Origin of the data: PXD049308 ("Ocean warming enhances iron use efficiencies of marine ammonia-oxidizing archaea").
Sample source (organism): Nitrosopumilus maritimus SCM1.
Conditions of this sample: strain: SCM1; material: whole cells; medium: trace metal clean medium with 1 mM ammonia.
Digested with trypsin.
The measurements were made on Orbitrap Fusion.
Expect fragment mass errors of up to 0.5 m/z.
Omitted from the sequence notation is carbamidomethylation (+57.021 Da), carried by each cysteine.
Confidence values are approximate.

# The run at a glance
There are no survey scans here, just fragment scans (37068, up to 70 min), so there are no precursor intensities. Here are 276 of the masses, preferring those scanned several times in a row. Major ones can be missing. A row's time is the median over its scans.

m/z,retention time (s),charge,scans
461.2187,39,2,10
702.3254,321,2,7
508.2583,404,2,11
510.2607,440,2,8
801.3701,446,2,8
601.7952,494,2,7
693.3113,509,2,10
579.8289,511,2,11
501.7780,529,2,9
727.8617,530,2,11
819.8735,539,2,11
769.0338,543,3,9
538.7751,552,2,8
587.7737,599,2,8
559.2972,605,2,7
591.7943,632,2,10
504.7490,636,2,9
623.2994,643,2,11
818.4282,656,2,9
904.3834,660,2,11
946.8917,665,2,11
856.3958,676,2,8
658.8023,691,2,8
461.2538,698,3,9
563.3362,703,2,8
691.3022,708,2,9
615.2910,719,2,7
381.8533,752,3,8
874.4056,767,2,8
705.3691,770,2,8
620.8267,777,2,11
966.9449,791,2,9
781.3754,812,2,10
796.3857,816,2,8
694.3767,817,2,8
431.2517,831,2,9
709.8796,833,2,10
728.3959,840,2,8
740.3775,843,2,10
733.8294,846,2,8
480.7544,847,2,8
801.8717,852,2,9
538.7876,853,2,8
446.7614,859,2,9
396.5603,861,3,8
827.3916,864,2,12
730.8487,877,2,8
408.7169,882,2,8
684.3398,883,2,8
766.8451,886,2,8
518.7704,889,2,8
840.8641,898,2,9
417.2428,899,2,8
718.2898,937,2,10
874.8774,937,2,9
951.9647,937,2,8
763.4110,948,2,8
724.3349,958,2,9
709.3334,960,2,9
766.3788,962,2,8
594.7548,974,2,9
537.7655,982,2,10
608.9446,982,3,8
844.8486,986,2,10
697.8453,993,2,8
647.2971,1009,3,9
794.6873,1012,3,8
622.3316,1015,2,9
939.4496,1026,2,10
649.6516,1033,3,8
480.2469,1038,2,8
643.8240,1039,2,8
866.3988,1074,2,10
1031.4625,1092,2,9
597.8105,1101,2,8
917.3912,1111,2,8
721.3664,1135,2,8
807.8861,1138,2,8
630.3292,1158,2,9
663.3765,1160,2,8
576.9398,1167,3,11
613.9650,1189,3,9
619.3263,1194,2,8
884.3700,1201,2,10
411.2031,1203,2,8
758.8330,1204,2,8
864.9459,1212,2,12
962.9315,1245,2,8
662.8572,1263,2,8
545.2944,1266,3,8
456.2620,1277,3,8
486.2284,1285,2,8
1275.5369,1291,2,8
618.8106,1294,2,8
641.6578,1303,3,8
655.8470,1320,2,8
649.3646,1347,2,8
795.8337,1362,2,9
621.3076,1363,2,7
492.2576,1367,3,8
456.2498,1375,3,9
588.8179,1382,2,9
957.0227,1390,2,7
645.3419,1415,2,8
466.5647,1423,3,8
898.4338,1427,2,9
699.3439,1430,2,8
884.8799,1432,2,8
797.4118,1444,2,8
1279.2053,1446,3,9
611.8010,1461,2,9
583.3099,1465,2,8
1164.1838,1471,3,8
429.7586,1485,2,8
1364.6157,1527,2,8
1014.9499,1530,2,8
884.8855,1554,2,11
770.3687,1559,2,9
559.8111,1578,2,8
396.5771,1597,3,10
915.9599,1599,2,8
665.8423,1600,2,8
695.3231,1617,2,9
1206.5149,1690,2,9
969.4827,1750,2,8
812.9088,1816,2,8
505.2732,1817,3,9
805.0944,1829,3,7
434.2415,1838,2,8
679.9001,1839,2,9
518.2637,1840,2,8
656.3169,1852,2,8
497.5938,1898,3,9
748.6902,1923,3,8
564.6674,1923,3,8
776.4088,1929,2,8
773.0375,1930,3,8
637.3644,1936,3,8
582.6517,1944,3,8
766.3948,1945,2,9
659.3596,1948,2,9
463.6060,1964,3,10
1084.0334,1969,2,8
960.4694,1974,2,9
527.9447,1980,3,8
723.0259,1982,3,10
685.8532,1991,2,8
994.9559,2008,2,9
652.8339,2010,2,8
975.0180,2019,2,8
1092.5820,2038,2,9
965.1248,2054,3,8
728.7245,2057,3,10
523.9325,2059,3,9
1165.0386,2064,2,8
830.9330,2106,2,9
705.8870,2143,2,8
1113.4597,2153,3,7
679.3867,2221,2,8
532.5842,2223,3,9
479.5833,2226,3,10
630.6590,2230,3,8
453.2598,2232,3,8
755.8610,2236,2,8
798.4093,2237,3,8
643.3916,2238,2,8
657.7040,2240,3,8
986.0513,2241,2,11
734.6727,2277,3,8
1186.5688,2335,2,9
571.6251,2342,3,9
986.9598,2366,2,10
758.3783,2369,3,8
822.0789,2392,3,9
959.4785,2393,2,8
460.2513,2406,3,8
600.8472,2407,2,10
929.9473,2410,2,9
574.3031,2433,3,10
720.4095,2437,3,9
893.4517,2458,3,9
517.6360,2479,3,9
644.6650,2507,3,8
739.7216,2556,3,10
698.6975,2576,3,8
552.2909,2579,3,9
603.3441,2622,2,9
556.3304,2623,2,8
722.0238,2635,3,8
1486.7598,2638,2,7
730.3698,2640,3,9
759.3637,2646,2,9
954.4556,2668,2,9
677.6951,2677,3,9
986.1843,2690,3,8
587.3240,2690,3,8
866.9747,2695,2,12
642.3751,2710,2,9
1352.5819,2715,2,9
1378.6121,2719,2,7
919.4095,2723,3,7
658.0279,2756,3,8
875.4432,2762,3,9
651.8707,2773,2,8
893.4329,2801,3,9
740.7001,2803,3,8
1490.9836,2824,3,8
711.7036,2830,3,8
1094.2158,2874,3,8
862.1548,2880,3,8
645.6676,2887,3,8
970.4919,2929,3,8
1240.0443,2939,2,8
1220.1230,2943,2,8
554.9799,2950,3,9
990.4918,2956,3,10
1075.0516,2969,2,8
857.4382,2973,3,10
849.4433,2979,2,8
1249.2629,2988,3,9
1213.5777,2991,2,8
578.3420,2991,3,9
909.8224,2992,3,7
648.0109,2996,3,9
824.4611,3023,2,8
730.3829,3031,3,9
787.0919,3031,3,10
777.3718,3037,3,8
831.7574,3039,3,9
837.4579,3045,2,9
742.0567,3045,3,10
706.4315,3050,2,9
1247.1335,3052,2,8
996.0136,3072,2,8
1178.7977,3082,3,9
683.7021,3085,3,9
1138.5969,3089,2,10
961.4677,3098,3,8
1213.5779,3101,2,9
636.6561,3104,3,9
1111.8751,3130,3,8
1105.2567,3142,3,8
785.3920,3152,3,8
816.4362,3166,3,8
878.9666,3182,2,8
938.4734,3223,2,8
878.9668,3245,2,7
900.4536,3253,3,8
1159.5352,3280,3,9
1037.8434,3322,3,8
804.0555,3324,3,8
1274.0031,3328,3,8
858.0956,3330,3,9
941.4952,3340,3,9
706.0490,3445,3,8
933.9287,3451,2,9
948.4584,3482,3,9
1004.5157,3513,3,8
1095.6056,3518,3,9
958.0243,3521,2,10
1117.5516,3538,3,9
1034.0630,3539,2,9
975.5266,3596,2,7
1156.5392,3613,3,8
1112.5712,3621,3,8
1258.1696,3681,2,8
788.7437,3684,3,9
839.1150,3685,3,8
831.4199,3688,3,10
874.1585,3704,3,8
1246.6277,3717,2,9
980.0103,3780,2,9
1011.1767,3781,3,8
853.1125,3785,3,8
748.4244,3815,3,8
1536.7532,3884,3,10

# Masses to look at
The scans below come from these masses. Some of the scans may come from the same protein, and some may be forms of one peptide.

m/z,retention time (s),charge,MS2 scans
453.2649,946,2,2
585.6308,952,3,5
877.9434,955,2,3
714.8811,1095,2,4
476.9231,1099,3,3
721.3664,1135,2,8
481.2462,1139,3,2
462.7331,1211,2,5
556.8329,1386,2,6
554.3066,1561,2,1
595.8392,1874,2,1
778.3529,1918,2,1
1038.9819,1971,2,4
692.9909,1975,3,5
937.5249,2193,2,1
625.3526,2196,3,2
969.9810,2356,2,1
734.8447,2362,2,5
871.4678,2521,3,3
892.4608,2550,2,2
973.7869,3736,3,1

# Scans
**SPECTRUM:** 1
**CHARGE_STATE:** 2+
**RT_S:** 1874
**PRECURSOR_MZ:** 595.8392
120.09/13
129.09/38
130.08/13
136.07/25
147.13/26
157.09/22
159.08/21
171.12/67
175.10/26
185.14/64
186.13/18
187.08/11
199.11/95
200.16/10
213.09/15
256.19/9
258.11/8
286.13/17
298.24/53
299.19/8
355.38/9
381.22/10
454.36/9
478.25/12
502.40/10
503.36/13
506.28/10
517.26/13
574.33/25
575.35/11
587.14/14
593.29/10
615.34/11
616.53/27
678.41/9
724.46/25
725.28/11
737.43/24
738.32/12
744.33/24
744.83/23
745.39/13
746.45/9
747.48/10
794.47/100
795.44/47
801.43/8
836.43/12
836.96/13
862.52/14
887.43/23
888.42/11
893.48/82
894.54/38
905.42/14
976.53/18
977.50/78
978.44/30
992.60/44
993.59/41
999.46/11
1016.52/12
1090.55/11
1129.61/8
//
Suggested sequence: VVVVGYGWVGR
Probability: 0.99
Annotated peaks:
- 136.07: Imm-Y
- 157.09: y1-H2O
- 159.08: Imm-W
- 171.12: a2
- 175.10: y1
- 199.11: b2
- 298.24: b3
- 454.36: b5
- 517.26: y4
- 574.33: y5
- 575.35: y5 isotope
- 587.14: prec-H2O 2+
- 737.43: y6
- 738.32: y6 isotope
- 794.47: y7
- 795.44: y7 isotope
- 893.48: y8
- 894.54: y8 isotope
- 992.60: y9
- 1016.52: b10

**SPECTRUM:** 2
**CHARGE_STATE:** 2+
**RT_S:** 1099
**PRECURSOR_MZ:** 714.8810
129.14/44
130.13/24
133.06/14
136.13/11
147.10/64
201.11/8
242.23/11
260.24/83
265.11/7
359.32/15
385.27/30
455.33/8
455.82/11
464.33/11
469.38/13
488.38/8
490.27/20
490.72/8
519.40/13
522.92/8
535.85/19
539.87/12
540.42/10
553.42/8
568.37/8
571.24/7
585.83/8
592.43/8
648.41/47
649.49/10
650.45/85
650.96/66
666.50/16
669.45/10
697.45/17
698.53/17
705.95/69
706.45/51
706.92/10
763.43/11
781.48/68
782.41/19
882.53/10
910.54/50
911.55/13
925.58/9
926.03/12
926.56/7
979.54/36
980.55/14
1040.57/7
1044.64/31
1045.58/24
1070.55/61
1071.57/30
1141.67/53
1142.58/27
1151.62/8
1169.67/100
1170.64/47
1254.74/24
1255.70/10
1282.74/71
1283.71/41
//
Suggested sequence: EVRPALDECVLK
Probability: 0.99
Annotated peaks:
- 129.14: y1-H2O
- 147.10: y1
- 201.11: a2
- 242.23: y2-H2O
- 260.24: y2
- 359.32: y3
- 385.27: b3
- 455.82: b8 2+
- 464.33: b4-H2O
- 519.40: y4
- 522.92: y9 2+
- 535.85: b9 2+
- 553.42: b5
- 648.41: y5
- 649.49: y5 isotope
- 650.45: y11 2+
- 666.50: b6
- 705.95: prec-H2O 2+
- 763.43: y6
- 781.48: b7
- 782.41: b7 isotope
- 882.53: a8
- 910.54: b8
- 911.55: b8 isotope
- 1044.64: y9
- 1045.58: y9 isotope
- 1070.55: b9
- 1071.57: b9 isotope
- 1151.62: b10-H2O
- 1169.67: b10
- 1170.64: b10 isotope
- 1254.74: a11
- 1282.74: b11
- 1283.71: b11 isotope

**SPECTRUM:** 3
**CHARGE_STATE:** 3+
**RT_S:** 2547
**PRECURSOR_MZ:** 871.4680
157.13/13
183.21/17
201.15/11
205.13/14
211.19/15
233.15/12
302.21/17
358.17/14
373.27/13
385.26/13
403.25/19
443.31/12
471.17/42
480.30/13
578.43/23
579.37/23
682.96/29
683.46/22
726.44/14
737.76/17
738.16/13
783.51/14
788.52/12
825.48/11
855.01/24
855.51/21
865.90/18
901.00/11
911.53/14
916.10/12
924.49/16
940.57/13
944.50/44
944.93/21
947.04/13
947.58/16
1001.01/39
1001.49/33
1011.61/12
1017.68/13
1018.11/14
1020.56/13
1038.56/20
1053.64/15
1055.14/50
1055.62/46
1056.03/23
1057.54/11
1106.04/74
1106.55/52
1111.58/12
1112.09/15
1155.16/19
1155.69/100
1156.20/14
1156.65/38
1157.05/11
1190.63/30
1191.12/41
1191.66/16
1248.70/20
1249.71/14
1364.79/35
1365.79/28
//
Suggested sequence: AGVDHVFGPGTPLPTIIDHINTGVGK
Probability: 0.90
Annotated peaks:
- 443.31: y5-H2O
- 471.17: y9 2+
- 480.30: b5
- 682.96: y13 2+
- 726.44: b7
- 783.51: b8
- 825.48: y8
- 865.90: prec-H2O 3+
- 940.57: y9
- 944.50: y19 2+
- 1017.68: y20 2+
- 1020.56: b11-H2O
- 1038.56: b11
- 1053.64: y10
- 1155.69: b23 2+
- 1248.70: b13
- 1249.71: b13 isotope
- 1364.79: y13
- 1365.79: y13 isotope

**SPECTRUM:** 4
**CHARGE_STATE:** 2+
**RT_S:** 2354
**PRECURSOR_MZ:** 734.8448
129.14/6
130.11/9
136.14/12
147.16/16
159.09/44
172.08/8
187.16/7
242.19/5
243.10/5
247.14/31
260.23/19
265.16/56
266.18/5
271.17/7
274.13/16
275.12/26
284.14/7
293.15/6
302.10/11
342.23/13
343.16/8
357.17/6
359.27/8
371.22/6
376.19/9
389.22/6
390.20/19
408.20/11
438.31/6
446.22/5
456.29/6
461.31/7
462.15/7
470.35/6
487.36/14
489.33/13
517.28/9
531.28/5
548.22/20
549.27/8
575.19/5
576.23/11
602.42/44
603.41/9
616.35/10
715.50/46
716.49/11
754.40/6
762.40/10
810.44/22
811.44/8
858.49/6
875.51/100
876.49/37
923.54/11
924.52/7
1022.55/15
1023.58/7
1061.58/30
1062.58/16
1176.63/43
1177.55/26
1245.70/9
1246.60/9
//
Suggested sequence: EYDWCIDQVLK
Probability: 0.99
Annotated peaks:
- 129.14: y1-H2O
- 130.11: y1-NH3
- 136.14: Imm-Y
- 147.16: y1
- 159.09: Imm-W
- 242.19: y2-H2O
- 260.23: y2
- 265.16: a2
- 275.12: b2-H2O
- 293.15: b2
- 342.23: y3-NH3
- 359.27: y3
- 390.20: b3-H2O
- 408.20: b3
- 438.31: y7 2+
- 470.35: y4-NH3
- 487.36: y4
- 531.28: y8 2+
- 576.23: b4-H2O
- 602.42: y5
- 603.41: y5 isotope
- 715.50: y6
- 716.49: y6 isotope
- 754.40: b5
- 858.49: y7-NH3
- 875.51: y7
- 876.49: y7 isotope
- 1061.58: y8
- 1062.58: y8 isotope
- 1176.63: y9
- 1177.55: y9 isotope

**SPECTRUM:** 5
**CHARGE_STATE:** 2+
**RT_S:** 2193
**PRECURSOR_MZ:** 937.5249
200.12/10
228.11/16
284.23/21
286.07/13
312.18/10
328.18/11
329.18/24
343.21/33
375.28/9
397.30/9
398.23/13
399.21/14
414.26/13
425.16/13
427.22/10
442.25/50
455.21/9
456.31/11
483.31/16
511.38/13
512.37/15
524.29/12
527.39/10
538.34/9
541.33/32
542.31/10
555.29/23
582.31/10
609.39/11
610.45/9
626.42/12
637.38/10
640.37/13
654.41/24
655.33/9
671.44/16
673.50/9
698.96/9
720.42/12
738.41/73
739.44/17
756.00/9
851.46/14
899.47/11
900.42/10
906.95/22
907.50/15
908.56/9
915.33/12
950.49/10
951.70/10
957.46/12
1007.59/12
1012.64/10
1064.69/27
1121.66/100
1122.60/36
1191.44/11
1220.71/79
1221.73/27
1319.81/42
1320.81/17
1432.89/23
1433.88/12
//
Suggested sequence: INDVLVVGGGVIPEIDHK
Probability: 0.99
Annotated peaks:
- 200.12: a2
- 228.11: b2
- 284.23: y2
- 343.21: b3
- 399.21: y3
- 414.26: a4
- 425.16: b4-NH3
- 442.25: b4
- 512.37: y4
- 527.39: a5
- 538.34: b5-NH3
- 555.29: b5
- 626.42: a6
- 637.38: b6-NH3
- 654.41: b6
- 655.33: b6 isotope
- 720.42: y6-H2O
- 738.41: y6
- 739.44: y6 isotope
- 851.46: y7
- 907.50: b10-NH3
- 908.56: b10-NH3 isotope
- 950.49: y8
- 1007.59: y9
- 1064.69: y10
- 1121.66: y11
- 1122.60: y11 isotope
- 1220.71: y12
- 1221.73: y12 isotope
- 1319.81: y13
- 1320.81: y13 isotope
- 1432.89: y14
- 1433.88: y14 isotope

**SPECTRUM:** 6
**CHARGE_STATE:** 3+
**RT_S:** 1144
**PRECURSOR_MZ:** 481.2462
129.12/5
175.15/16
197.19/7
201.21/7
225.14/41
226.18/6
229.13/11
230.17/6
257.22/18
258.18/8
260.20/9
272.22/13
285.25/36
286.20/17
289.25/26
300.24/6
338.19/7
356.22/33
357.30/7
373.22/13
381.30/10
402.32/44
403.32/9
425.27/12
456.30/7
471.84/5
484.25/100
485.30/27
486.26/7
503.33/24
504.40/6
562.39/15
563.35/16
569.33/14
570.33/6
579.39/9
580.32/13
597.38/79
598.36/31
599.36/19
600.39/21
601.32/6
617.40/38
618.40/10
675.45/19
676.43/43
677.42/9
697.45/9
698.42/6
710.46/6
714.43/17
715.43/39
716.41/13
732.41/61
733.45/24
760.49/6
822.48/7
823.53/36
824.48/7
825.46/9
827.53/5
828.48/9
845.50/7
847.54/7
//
Suggested sequence: SHMQILDNTINR
Probability: 0.99
Annotated peaks:
- 175.15: y1
- 197.19: a2
- 225.14: b2
- 272.22: y2-NH3
- 289.25: y2
- 338.19: b3-H2O
- 356.22: b3
- 357.30: b3 isotope
- 402.32: y3
- 403.32: y3 isotope
- 456.30: a4
- 484.25: b4
- 503.33: y4
- 504.40: y4 isotope
- 579.39: b5-H2O
- 580.32: b5-NH3
- 597.38: b5
- 598.36: b5 isotope
- 600.39: y5-NH3 or y10-H2O 2+
- 617.40: y5
- 618.40: y5 isotope
- 710.46: b6
- 714.43: y6-H2O
- 732.41: y6
- 733.45: y6 isotope
- 825.46: b7
- 827.53: y7-H2O
- 828.48: y7-NH3
- 845.50: y7

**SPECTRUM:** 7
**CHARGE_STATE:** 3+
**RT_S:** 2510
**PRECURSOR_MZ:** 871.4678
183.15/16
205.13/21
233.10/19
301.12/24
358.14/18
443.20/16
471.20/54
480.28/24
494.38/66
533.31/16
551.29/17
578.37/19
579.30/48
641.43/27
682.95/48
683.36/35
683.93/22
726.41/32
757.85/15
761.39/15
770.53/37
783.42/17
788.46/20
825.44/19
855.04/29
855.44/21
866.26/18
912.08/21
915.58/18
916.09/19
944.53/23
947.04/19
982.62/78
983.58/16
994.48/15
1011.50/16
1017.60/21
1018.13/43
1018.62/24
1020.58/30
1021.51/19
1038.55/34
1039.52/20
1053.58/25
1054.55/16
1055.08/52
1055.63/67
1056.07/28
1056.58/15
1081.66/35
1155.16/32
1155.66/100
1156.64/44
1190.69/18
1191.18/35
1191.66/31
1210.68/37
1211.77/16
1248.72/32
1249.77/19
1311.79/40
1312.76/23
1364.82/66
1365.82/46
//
Same precursor as scan 3. Shared peaks include that scan's b11, b13, b23 2+, y8, y10, y13, y13 2+ and y20 2+.
Suggested sequence: AGVDHVFGPGTPLPTIIDHINTGVGK
Probability: 0.90
Annotated peaks:
- 443.20: y5-H2O
- 480.28: b5
- 551.29: a6
- 579.30: b6
- 682.95: y13 2+
- 726.41: b7
- 757.85: y22 3+
- 783.42: b8
- 825.44: y8
- 915.58: y18 2+
- 1017.60: y20 2+
- 1038.55: b11
- 1039.52: b11 isotope
- 1053.58: y10
- 1054.55: y10 isotope
- 1155.66: b23 2+
- 1248.72: b13
- 1364.82: y13
- 1365.82: y13 isotope

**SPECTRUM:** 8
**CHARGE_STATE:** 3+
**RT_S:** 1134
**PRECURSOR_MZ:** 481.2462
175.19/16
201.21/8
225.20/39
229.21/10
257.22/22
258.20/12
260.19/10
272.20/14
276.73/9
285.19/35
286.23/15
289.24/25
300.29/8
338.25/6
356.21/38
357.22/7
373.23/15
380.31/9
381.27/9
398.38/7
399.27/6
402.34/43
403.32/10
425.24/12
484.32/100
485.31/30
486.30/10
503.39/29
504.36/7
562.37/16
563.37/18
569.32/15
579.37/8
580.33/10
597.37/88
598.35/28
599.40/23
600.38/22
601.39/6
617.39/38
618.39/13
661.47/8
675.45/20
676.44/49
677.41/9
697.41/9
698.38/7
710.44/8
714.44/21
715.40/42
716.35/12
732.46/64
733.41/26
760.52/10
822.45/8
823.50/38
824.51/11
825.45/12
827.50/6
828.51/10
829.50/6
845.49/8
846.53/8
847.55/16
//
Same precursor as scan 6 and at about the same time. The peaks in common include scan 6's b7, y1, y2, y3, y4, y5, y6 and y7.
Suggested sequence: SHMQILDNTINR
Probability: 0.99
Annotated peaks:
- 175.19: y1
- 225.20: b2
- 272.20: y2-NH3
- 289.24: y2
- 338.25: b3-H2O
- 356.21: b3
- 357.22: b3 isotope
- 402.34: y3
- 403.32: y3 isotope
- 484.32: b4
- 485.31: b4 isotope
- 503.39: y4
- 504.36: y4 isotope
- 579.37: b5-H2O
- 580.33: b5-NH3
- 597.37: b5
- 598.35: b5 isotope
- 617.39: y5
- 618.39: y5 isotope
- 710.44: b6
- 714.44: y6-H2O
- 732.46: y6
- 733.41: y6 isotope
- 825.45: b7
- 827.50: y7-H2O
- 828.51: y7-NH3
- 829.50: y7-NH3 isotope
- 845.49: y7

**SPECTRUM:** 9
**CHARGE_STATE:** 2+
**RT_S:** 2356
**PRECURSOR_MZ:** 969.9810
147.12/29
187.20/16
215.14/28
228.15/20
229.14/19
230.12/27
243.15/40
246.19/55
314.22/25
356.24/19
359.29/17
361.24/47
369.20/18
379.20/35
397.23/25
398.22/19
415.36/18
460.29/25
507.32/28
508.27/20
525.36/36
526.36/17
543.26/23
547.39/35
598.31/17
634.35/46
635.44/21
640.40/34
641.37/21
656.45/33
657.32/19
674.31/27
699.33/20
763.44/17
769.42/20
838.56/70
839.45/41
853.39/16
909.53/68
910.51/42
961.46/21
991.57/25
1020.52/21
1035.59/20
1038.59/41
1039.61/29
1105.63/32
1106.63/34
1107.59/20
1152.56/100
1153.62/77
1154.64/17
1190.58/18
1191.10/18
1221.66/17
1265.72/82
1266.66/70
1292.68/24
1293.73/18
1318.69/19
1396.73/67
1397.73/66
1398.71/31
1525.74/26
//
Suggested sequence: ELATQMLNEAGFSSVDVK
Probability: 0.99
Annotated peaks:
- 147.12: y1
- 215.14: a2
- 228.15: y2-H2O
- 243.15: b2
- 246.19: y2
- 314.22: b3
- 361.24: y3
- 397.23: b4-H2O
- 415.36: b4
- 460.29: y4
- 525.36: b5-H2O
- 543.26: b5
- 547.39: y5
- 634.35: y6
- 635.44: y6 isotope
- 674.31: b6
- 699.33: y13 2+
- 769.42: b7-H2O
- 838.56: y8
- 839.45: y8 isotope
- 909.53: y9
- 910.51: y9 isotope
- 1020.52: y10-H2O
- 1038.59: y10
- 1039.61: y10 isotope
- 1152.56: y11
- 1153.62: y11 isotope
- 1265.72: y12
- 1266.66: y12 isotope
- 1396.73: y13
- 1397.73: y13 isotope

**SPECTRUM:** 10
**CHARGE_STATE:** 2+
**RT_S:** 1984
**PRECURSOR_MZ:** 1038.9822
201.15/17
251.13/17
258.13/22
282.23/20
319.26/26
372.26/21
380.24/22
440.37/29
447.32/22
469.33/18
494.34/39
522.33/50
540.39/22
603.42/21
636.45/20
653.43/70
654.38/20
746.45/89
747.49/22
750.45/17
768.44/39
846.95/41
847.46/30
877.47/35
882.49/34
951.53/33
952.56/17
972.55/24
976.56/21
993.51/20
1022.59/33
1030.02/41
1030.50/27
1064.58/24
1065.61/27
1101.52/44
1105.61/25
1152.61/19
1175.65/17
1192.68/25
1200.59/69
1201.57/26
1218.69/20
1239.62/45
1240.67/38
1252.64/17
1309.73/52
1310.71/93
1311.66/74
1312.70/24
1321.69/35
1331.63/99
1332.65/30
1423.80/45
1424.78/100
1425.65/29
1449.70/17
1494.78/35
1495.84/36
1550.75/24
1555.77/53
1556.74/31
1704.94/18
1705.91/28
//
Suggested sequence: ALEAHMDGFEVMPMAQATK
Probability: 0.99
Annotated peaks:
- 319.26: y3
- 447.32: y4
- 494.34: a5
- 522.33: b5
- 653.43: b6
- 654.38: b6 isotope
- 746.45: y7
- 747.49: y7 isotope
- 750.45: b7-H2O
- 768.44: b7
- 846.95: y15 2+
- 877.47: y8
- 882.49: y16 2+
- 972.55: b9
- 976.56: y9
- 1030.02: prec-H2O 2+
- 1101.52: b10
- 1105.61: y10
- 1200.59: b11
- 1201.57: b11 isotope
- 1252.64: y11
- 1309.73: y12
- 1331.63: b12
- 1332.65: b12 isotope
- 1424.78: y13
- 1425.65: y13 isotope
- 1555.77: y14
- 1556.74: y14 isotope

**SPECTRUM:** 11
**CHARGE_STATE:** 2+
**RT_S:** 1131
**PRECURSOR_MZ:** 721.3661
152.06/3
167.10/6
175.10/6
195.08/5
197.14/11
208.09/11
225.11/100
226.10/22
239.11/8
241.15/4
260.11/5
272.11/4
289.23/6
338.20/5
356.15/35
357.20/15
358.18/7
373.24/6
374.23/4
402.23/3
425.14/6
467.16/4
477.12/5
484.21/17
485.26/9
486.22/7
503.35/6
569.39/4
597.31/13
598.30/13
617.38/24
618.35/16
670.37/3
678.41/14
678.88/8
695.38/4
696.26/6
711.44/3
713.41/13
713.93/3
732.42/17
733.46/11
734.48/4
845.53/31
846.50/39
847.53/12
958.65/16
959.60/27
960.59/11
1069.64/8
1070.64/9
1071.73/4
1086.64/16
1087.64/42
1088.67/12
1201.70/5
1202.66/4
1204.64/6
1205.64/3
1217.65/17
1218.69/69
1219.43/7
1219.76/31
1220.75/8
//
The same neutral mass as scan 6, in a different charge state and at about the same time. The peaks in common include that scan's b5, y1, y2, y3, y4, y5, y6 and y7.
Suggested sequence: SHMQILDNTINR
Probability: 0.99
Annotated peaks:
- 175.10: y1
- 197.14: a2
- 208.09: b2-NH3
- 225.11: b2
- 272.11: y2-NH3
- 289.23: y2
- 338.20: b3-H2O
- 356.15: b3
- 402.23: y3
- 467.16: b4-NH3
- 484.21: b4
- 503.35: y4
- 569.39: a5
- 597.31: b5
- 617.38: y5
- 732.42: y6
- 845.53: y7
- 958.65: y8
- 1069.64: y9-NH3
- 1086.64: y9
- 1217.65: y10

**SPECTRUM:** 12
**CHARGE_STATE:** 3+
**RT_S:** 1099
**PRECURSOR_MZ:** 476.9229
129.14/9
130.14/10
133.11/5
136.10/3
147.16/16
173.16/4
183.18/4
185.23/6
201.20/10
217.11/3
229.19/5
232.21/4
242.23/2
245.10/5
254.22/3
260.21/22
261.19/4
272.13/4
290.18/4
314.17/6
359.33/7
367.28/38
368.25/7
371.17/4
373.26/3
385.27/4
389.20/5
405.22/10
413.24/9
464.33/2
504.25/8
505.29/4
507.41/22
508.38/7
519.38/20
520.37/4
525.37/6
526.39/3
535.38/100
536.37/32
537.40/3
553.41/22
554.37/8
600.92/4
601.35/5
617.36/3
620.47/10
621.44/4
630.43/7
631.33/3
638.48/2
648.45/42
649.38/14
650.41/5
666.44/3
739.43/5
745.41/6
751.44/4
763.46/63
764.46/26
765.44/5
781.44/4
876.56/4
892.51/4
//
The same neutral mass as scan 2, at another charge and at about the same time. Recurring here: that scan's b6, b7, y1, y2, y3, y4, y5 and y6.
Suggested sequence: EVRPALDECVLK
Probability: 0.99
Annotated peaks:
- 129.14: y1-H2O
- 130.14: y1-NH3
- 147.16: y1
- 201.20: a2
- 229.19: b2
- 260.21: y2
- 359.33: y3
- 367.28: b3-H2O
- 385.27: b3
- 464.33: b4-H2O
- 519.38: y4
- 520.37: y4 isotope
- 535.38: b5-H2O
- 536.37: b5-H2O isotope
- 553.41: b5
- 554.37: b5 isotope
- 600.92: y10 2+
- 630.43: y5-H2O
- 631.33: y5-H2O isotope
- 648.45: y5
- 649.38: y5 isotope
- 666.44: b6
- 763.46: y6
- 764.46: y6 isotope
- 781.44: b7
- 876.56: y7
- 892.51: b8-H2O

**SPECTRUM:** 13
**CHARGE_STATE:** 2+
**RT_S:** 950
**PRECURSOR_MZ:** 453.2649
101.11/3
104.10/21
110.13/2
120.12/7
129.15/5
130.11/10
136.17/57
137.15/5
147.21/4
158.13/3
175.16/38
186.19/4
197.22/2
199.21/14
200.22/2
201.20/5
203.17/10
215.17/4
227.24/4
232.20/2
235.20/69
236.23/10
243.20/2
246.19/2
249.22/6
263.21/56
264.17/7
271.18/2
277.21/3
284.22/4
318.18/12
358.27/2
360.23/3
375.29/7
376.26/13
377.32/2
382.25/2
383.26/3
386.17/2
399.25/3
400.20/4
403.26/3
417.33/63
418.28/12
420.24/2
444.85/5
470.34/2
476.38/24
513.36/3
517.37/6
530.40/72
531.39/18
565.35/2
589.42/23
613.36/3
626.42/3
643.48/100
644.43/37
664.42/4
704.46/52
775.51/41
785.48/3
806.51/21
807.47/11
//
Suggested sequence: VYLIGQGR
Probability: 0.99
Annotated peaks:
- 136.17: Imm-Y
- 158.13: y1-NH3
- 175.16: y1
- 215.17: y2-NH3
- 232.20: y2
- 235.20: a2
- 263.21: b2
- 358.27: b3-H2O
- 360.23: y3
- 376.26: b3
- 377.32: b3 isotope
- 399.25: y4-H2O
- 417.33: y4
- 418.28: y4 isotope
- 513.36: y5-NH3
- 530.40: y5
- 531.39: y5 isotope
- 626.42: y6-NH3
- 643.48: y6
- 644.43: y6 isotope
- 806.51: y7
- 807.47: y7 isotope

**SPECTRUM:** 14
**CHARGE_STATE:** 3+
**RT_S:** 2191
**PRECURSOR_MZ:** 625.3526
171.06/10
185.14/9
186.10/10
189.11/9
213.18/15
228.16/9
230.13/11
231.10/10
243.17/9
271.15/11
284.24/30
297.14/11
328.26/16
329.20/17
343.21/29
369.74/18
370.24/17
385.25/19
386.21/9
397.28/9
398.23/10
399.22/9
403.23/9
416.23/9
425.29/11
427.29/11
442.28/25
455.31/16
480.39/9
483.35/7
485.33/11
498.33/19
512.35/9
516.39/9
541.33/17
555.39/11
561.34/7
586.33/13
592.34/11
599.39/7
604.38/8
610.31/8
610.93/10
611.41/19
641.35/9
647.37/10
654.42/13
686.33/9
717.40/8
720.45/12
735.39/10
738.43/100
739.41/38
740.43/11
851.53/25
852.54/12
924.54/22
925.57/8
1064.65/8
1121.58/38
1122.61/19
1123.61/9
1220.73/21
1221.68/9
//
Same neutral mass as scan 5, in a different charge state and at about the same time. Shared peaks include scan 5's y2, y3, y4, y6, y7, y10, y11 and y12.
Suggested sequence: INDVLVVGGGVIPEIDHK
Probability: 0.99
Annotated peaks:
- 228.16: b2
- 284.24: y2
- 343.21: b3
- 369.74: y6 2+
- 399.22: y3
- 425.29: b4-NH3 or b9-H2O 2+
- 442.28: b4
- 512.35: y4
- 555.39: b5
- 561.34: y11 2+
- 610.93: y12 2+
- 641.35: y5
- 654.42: b6
- 717.40: y14 2+
- 720.45: y6-H2O
- 738.43: y6
- 739.41: y6 isotope
- 851.53: y7
- 852.54: y7 isotope
- 924.54: b10
- 925.57: b10 isotope
- 1064.65: y10
- 1121.58: y11
- 1122.61: y11 isotope
- 1220.73: y12
- 1221.68: y12 isotope

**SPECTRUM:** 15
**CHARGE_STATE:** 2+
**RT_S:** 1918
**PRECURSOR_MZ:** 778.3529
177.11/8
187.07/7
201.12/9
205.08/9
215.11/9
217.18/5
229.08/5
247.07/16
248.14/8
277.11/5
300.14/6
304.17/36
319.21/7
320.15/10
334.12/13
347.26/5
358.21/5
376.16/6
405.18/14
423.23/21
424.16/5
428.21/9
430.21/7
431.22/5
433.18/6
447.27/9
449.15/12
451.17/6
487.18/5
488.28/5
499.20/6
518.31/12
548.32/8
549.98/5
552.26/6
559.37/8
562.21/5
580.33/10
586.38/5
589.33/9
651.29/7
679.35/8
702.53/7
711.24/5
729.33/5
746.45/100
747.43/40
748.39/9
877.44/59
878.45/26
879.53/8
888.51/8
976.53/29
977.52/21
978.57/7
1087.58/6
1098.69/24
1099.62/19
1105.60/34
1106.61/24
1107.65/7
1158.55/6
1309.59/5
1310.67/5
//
Against scan 10, the neutral mass is about 521.26 Da lighter. The peaks in common include that scan's y3, y4, y7, y8, y9, y10 and y12. Moved by the same mass: that scan's b7 to 247.07 (b2 here), b9 to 451.17 (b4 here), b10 to 580.33 (b5 here), b11 to 679.35 (b6 here).
Suggested sequence: MDGFEVMPMAQATK
Probability: 0.99
Annotated peaks:
- 229.08: b2-H2O
- 247.07: b2
- 304.17: b3
- 319.21: y3
- 423.23: a4
- 433.18: b4-H2O
- 447.27: y4
- 451.17: b4
- 518.31: y5
- 552.26: a5
- 562.21: b5-H2O
- 580.33: b5
- 651.29: a6
- 679.35: b6
- 729.33: y7-NH3
- 746.45: y7
- 747.43: y7 isotope
- 877.44: y8
- 878.45: y8 isotope
- 976.53: y9
- 977.52: y9 isotope
- 1087.58: y10-H2O
- 1105.60: y10
- 1106.61: y10 isotope
- 1309.59: y12

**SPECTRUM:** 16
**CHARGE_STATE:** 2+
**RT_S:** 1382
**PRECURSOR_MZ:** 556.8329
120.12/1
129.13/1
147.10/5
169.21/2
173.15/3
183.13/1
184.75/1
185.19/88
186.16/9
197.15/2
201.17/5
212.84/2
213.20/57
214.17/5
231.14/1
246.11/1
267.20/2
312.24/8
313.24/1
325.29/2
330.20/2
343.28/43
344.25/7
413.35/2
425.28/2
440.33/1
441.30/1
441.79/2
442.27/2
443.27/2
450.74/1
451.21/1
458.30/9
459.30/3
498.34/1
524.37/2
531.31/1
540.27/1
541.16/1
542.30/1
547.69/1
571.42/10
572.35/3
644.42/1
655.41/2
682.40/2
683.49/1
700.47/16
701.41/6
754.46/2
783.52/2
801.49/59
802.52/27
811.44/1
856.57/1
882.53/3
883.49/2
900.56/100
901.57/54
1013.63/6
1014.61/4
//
Suggested sequence: VIVTEIDPVK
Probability: 0.99
Annotated peaks:
- 147.10: y1
- 185.19: a2
- 213.20: b2
- 312.24: b3
- 343.28: y3
- 441.79: y8-H2O 2+
- 458.30: y4
- 459.30: y4 isotope
- 571.42: y5
- 572.35: y5 isotope
- 700.47: y6
- 701.41: y6 isotope
- 801.49: y7
- 802.52: y7 isotope
- 882.53: y8-H2O
- 900.56: y8
- 901.57: y8 isotope
- 1013.63: y9
- 1014.61: y9 isotope

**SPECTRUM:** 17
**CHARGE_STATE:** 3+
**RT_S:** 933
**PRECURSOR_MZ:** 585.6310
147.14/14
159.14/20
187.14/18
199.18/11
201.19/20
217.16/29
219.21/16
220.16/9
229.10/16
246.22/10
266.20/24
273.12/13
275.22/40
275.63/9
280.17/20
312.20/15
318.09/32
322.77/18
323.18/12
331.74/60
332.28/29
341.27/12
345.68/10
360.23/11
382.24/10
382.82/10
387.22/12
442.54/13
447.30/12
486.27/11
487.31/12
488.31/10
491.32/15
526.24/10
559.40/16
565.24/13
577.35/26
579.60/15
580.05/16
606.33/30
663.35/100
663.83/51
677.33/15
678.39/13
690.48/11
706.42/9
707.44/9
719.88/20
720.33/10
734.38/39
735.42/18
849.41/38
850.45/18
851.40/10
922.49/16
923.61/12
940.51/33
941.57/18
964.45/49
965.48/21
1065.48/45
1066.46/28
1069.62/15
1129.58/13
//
Suggested sequence: HKPTILTDDGADMNVK
Probability: 0.99
Annotated peaks:
- 147.14: y1
- 246.22: y2
- 266.20: b2
- 345.68: b6 2+
- 360.23: y3
- 447.30: b4-NH3
- 491.32: y4
- 559.40: b5-H2O
- 577.35: b5
- 606.33: y5
- 677.33: y6
- 690.48: b6
- 734.38: y7
- 735.42: y7 isotope
- 849.41: y8
- 850.45: y8 isotope
- 964.45: y9
- 965.48: y9 isotope
- 1065.48: y10
- 1066.46: y10 isotope

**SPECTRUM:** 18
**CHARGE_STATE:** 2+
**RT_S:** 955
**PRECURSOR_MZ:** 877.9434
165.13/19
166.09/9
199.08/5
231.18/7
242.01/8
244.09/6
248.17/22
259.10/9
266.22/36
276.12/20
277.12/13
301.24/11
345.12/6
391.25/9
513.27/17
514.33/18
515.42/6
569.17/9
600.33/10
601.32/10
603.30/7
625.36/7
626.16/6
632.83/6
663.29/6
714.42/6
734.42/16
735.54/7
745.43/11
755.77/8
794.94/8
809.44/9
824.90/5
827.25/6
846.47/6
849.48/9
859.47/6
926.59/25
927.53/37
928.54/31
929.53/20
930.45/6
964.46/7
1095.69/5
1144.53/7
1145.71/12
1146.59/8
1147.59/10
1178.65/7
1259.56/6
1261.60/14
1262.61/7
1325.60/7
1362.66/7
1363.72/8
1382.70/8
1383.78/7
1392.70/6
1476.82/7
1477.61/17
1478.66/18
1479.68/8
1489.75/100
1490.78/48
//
Same neutral mass as scan 17, in a different charge state and at about the same time. Recurring here: that scan's b2, y7, y8 and y9.
Suggested sequence: HKPTILTDDGADMNVK
Probability: 0.99
Annotated peaks:
- 248.17: b2-H2O
- 266.22: b2
- 345.12: b3-H2O
- 734.42: y7
- 735.54: y7 isotope
- 745.43: y14 2+
- 809.44: y15 2+
- 849.48: y8
- 964.46: y9
- 1178.65: y11
- 1392.70: y13
- 1489.75: y14
- 1490.78: y14 isotope

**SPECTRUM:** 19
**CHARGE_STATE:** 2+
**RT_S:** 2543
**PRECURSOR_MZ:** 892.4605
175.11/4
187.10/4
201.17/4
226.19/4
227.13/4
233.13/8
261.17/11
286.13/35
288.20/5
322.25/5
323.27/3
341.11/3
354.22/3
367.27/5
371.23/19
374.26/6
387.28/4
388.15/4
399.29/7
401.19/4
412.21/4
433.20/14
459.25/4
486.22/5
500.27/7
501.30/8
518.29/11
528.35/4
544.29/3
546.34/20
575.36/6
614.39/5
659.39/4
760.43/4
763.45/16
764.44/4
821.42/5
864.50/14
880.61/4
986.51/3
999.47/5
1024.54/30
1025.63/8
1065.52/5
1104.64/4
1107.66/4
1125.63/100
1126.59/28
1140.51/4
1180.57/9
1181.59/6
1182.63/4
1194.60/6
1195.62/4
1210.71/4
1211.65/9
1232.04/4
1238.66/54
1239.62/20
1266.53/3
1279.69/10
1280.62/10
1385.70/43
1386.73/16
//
Suggested sequence: LGDIFITCTGMTSVIR
Probability: 0.99
Annotated peaks:
- 175.11: y1
- 286.13: b3
- 288.20: y2
- 371.23: a4
- 387.28: y3
- 399.29: b4
- 433.20: y8 2+
- 518.29: a5
- 528.35: b5-H2O
- 546.34: b5
- 575.36: y5
- 659.39: b6
- 760.43: b7
- 763.45: y7
- 764.44: y7 isotope
- 864.50: y8
- 1024.54: y9
- 1025.63: y9 isotope
- 1107.66: y10-H2O
- 1125.63: y10
- 1126.59: y10 isotope
- 1238.66: y11
- 1239.62: y11 isotope
- 1385.70: y12
- 1386.73: y12 isotope

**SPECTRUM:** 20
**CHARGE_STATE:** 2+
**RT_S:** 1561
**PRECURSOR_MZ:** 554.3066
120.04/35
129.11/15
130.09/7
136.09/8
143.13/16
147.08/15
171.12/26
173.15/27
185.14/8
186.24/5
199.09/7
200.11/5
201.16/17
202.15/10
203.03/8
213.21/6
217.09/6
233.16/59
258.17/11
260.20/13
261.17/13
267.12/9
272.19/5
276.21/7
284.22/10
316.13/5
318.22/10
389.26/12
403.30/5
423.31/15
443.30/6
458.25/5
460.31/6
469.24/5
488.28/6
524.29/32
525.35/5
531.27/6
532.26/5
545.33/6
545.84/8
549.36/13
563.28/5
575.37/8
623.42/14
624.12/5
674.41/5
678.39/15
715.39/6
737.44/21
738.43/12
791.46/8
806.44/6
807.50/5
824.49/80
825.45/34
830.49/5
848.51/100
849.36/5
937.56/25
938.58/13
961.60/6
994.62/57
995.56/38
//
Suggested sequence: LGLSNVTFEK
Probability: 0.99
Annotated peaks:
- 120.04: Imm-F
- 129.11: y1-H2O
- 143.13: a2
- 147.08: y1
- 171.12: b2
- 258.17: y2-H2O
- 276.21: y2
- 284.22: b3
- 423.31: y3
- 469.24: y8 2+
- 524.29: y4
- 525.35: y4 isotope
- 545.33: prec-H2O 2+
- 623.42: y5
- 737.44: y6
- 738.43: y6 isotope
- 806.44: y7-H2O
- 824.49: y7
- 825.45: y7 isotope
- 937.56: y8
- 938.58: y8 isotope
- 961.60: b9
- 994.62: y9
- 995.56: y9 isotope

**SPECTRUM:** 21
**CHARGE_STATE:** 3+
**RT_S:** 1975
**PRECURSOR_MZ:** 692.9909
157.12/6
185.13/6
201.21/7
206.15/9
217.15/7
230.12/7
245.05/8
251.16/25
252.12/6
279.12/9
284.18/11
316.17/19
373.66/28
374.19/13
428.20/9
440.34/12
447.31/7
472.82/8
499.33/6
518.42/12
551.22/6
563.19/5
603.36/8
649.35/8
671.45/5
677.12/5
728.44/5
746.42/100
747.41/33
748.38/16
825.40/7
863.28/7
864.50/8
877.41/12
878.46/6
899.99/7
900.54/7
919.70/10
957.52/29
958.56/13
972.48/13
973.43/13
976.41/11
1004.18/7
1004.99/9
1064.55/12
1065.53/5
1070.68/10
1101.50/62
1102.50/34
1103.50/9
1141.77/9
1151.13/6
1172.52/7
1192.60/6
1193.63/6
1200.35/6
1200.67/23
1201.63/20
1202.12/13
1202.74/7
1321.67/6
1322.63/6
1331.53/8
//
The same neutral mass as scan 10, at another charge and at about the same time. The peaks in common include scan 10's b9, b10, b11, b12, y4, y7, y8 and y9.
Suggested sequence: ALEAHMDGFEVMPMAQATK
Probability: 0.99
Annotated peaks:
- 157.12: a2
- 185.13: b2
- 230.12: y2-H2O
- 373.66: y7 2+
- 447.31: y4
- 518.42: y5
- 551.22: b10 2+
- 649.35: y6
- 728.44: y7-H2O
- 746.42: y7
- 747.41: y7 isotope
- 825.40: b8
- 877.41: y8
- 878.46: y8 isotope
- 972.48: b9
- 976.41: y9
- 1101.50: b10
- 1102.50: b10 isotope
- 1200.67: b11
- 1201.63: b11 isotope
- 1331.53: b12

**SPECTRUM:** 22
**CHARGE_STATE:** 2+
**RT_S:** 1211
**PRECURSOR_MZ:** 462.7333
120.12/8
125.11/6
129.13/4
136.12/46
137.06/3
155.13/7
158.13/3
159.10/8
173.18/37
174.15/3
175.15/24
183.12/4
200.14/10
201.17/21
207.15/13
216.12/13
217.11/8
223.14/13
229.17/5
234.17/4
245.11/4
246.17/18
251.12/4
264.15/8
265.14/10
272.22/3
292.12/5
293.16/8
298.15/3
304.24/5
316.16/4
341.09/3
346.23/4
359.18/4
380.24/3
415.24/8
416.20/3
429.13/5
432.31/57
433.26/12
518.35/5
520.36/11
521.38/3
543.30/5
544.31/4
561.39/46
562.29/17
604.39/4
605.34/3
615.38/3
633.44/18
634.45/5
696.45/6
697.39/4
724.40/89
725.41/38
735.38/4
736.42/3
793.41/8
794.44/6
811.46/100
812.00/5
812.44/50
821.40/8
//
Suggested sequence: LSYEWAR
Probability: 0.99
Annotated peaks:
- 136.12: Imm-Y
- 158.13: y1-NH3
- 159.10: Imm-W
- 173.18: a2
- 175.15: y1
- 183.12: b2-H2O
- 201.17: b2
- 229.17: y2-NH3
- 246.17: y2
- 346.23: b3-H2O
- 415.24: y3-NH3
- 432.31: y3
- 433.26: y3 isotope
- 543.30: y4-H2O
- 561.39: y4
- 562.29: y4 isotope
- 724.40: y5
- 725.41: y5 isotope
- 793.41: y6-H2O
- 811.46: y6

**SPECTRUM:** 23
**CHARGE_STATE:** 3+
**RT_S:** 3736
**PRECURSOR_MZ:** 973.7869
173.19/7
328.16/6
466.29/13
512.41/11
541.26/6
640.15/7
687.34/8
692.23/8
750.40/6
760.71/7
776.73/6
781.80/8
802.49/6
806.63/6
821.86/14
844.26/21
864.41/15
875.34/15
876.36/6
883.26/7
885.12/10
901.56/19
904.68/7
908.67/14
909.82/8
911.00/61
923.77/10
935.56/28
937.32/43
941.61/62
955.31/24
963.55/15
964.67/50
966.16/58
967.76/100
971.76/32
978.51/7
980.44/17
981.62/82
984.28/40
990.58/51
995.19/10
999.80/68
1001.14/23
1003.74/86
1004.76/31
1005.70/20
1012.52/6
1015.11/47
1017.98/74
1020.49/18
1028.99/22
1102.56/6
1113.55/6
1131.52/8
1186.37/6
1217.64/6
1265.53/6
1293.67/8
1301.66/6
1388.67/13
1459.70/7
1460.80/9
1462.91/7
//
Suggested sequence: SGEGGTSEFIAGEEGVFYYICTVPGHR
Probability: 0.60
Annotated peaks:
- 466.29: y4
- 687.34: b8-H2O
- 967.76: prec-H2O 3+
- 1102.56: y9
- 1265.53: y10

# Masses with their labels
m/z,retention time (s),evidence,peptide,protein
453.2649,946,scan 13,VYLIGQGR,Adenosylhomocysteinase (A9A2E9)
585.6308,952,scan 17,HKPTILTDDGADMNVK,Adenosylhomocysteinase (A9A2E9)
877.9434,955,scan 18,HKPTILTDDGADMNVK,Adenosylhomocysteinase (A9A2E9)
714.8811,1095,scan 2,EVRPALDECVLK,Adenosylhomocysteinase (A9A2E9)
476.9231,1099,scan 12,EVRPALDECVLK,Adenosylhomocysteinase (A9A2E9)
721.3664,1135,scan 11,SHMQILDNTINR,Adenosylhomocysteinase (A9A2E9)
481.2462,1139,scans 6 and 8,SHMQILDNTINR,Adenosylhomocysteinase (A9A2E9)
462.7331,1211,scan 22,LSYEWAR,Adenosylhomocysteinase (A9A2E9)
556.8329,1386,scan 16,VIVTEIDPVK,Adenosylhomocysteinase (A9A2E9)
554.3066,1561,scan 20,LGLSNVTFEK,Methyltransferase type 11 (A9A3U1)
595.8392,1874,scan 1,VVVVGYGWVGR,Adenosylhomocysteinase (A9A2E9)
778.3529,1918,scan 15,MDGFEVMPMAQATK,Adenosylhomocysteinase (A9A2E9)
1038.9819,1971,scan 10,ALEAHMDGFEVMPMAQATK,Adenosylhomocysteinase (A9A2E9)
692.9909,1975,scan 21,ALEAHMDGFEVMPMAQATK,Adenosylhomocysteinase (A9A2E9)
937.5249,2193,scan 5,INDVLVVGGGVIPEIDHK,Cobalamin B12-binding domain protein (A9A2E3)
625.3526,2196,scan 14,INDVLVVGGGVIPEIDHK,Cobalamin B12-binding domain protein (A9A2E3)
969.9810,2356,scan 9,ELATQMLNEAGFSSVDVK,Methyltransferase type 11 (A9A3U1)
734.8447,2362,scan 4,EYDWCIDQVLK,Adenosylhomocysteinase (A9A2E9)
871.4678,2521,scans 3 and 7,AGVDHVFGPGTPLPTIIDHINTGVGK,Cobalamin B12-binding domain protein (A9A2E3)
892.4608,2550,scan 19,LGDIFITCTGMTSVIR,Adenosylhomocysteinase (A9A2E9)
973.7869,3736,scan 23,SGEGGTSEFIAGEEGVFYYICTVPGHR (uncertain),"Blue (Type 1) copper domain protein (A9A1W0), if the peptide is right"

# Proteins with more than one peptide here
- Scans 1, 2, 4, 6, 8, 10, 11, 12, 13, 15, 16, 17, 18, 19, 21 and 22: 11 peptides of Adenosylhomocysteinase (Nmar_0964, A9A2E9). These scans cover residues 16-34, 105-131, 209-219, 232-276, 313-324 and 329-336 of its 413 residues.
- Scans 3, 5, 7 and 14: 2 peptides of Cobalamin B12-binding domain protein (Nmar_0958, A9A2E3). These scans cover residues 89-106 and 111-136 of its 140 residues.
- Scans 9 and 20: 2 peptides of Methyltransferase type 11 (Nmar_1457, A9A3U1). These scans cover residues 209-218 and 312-329 of its 344 residues.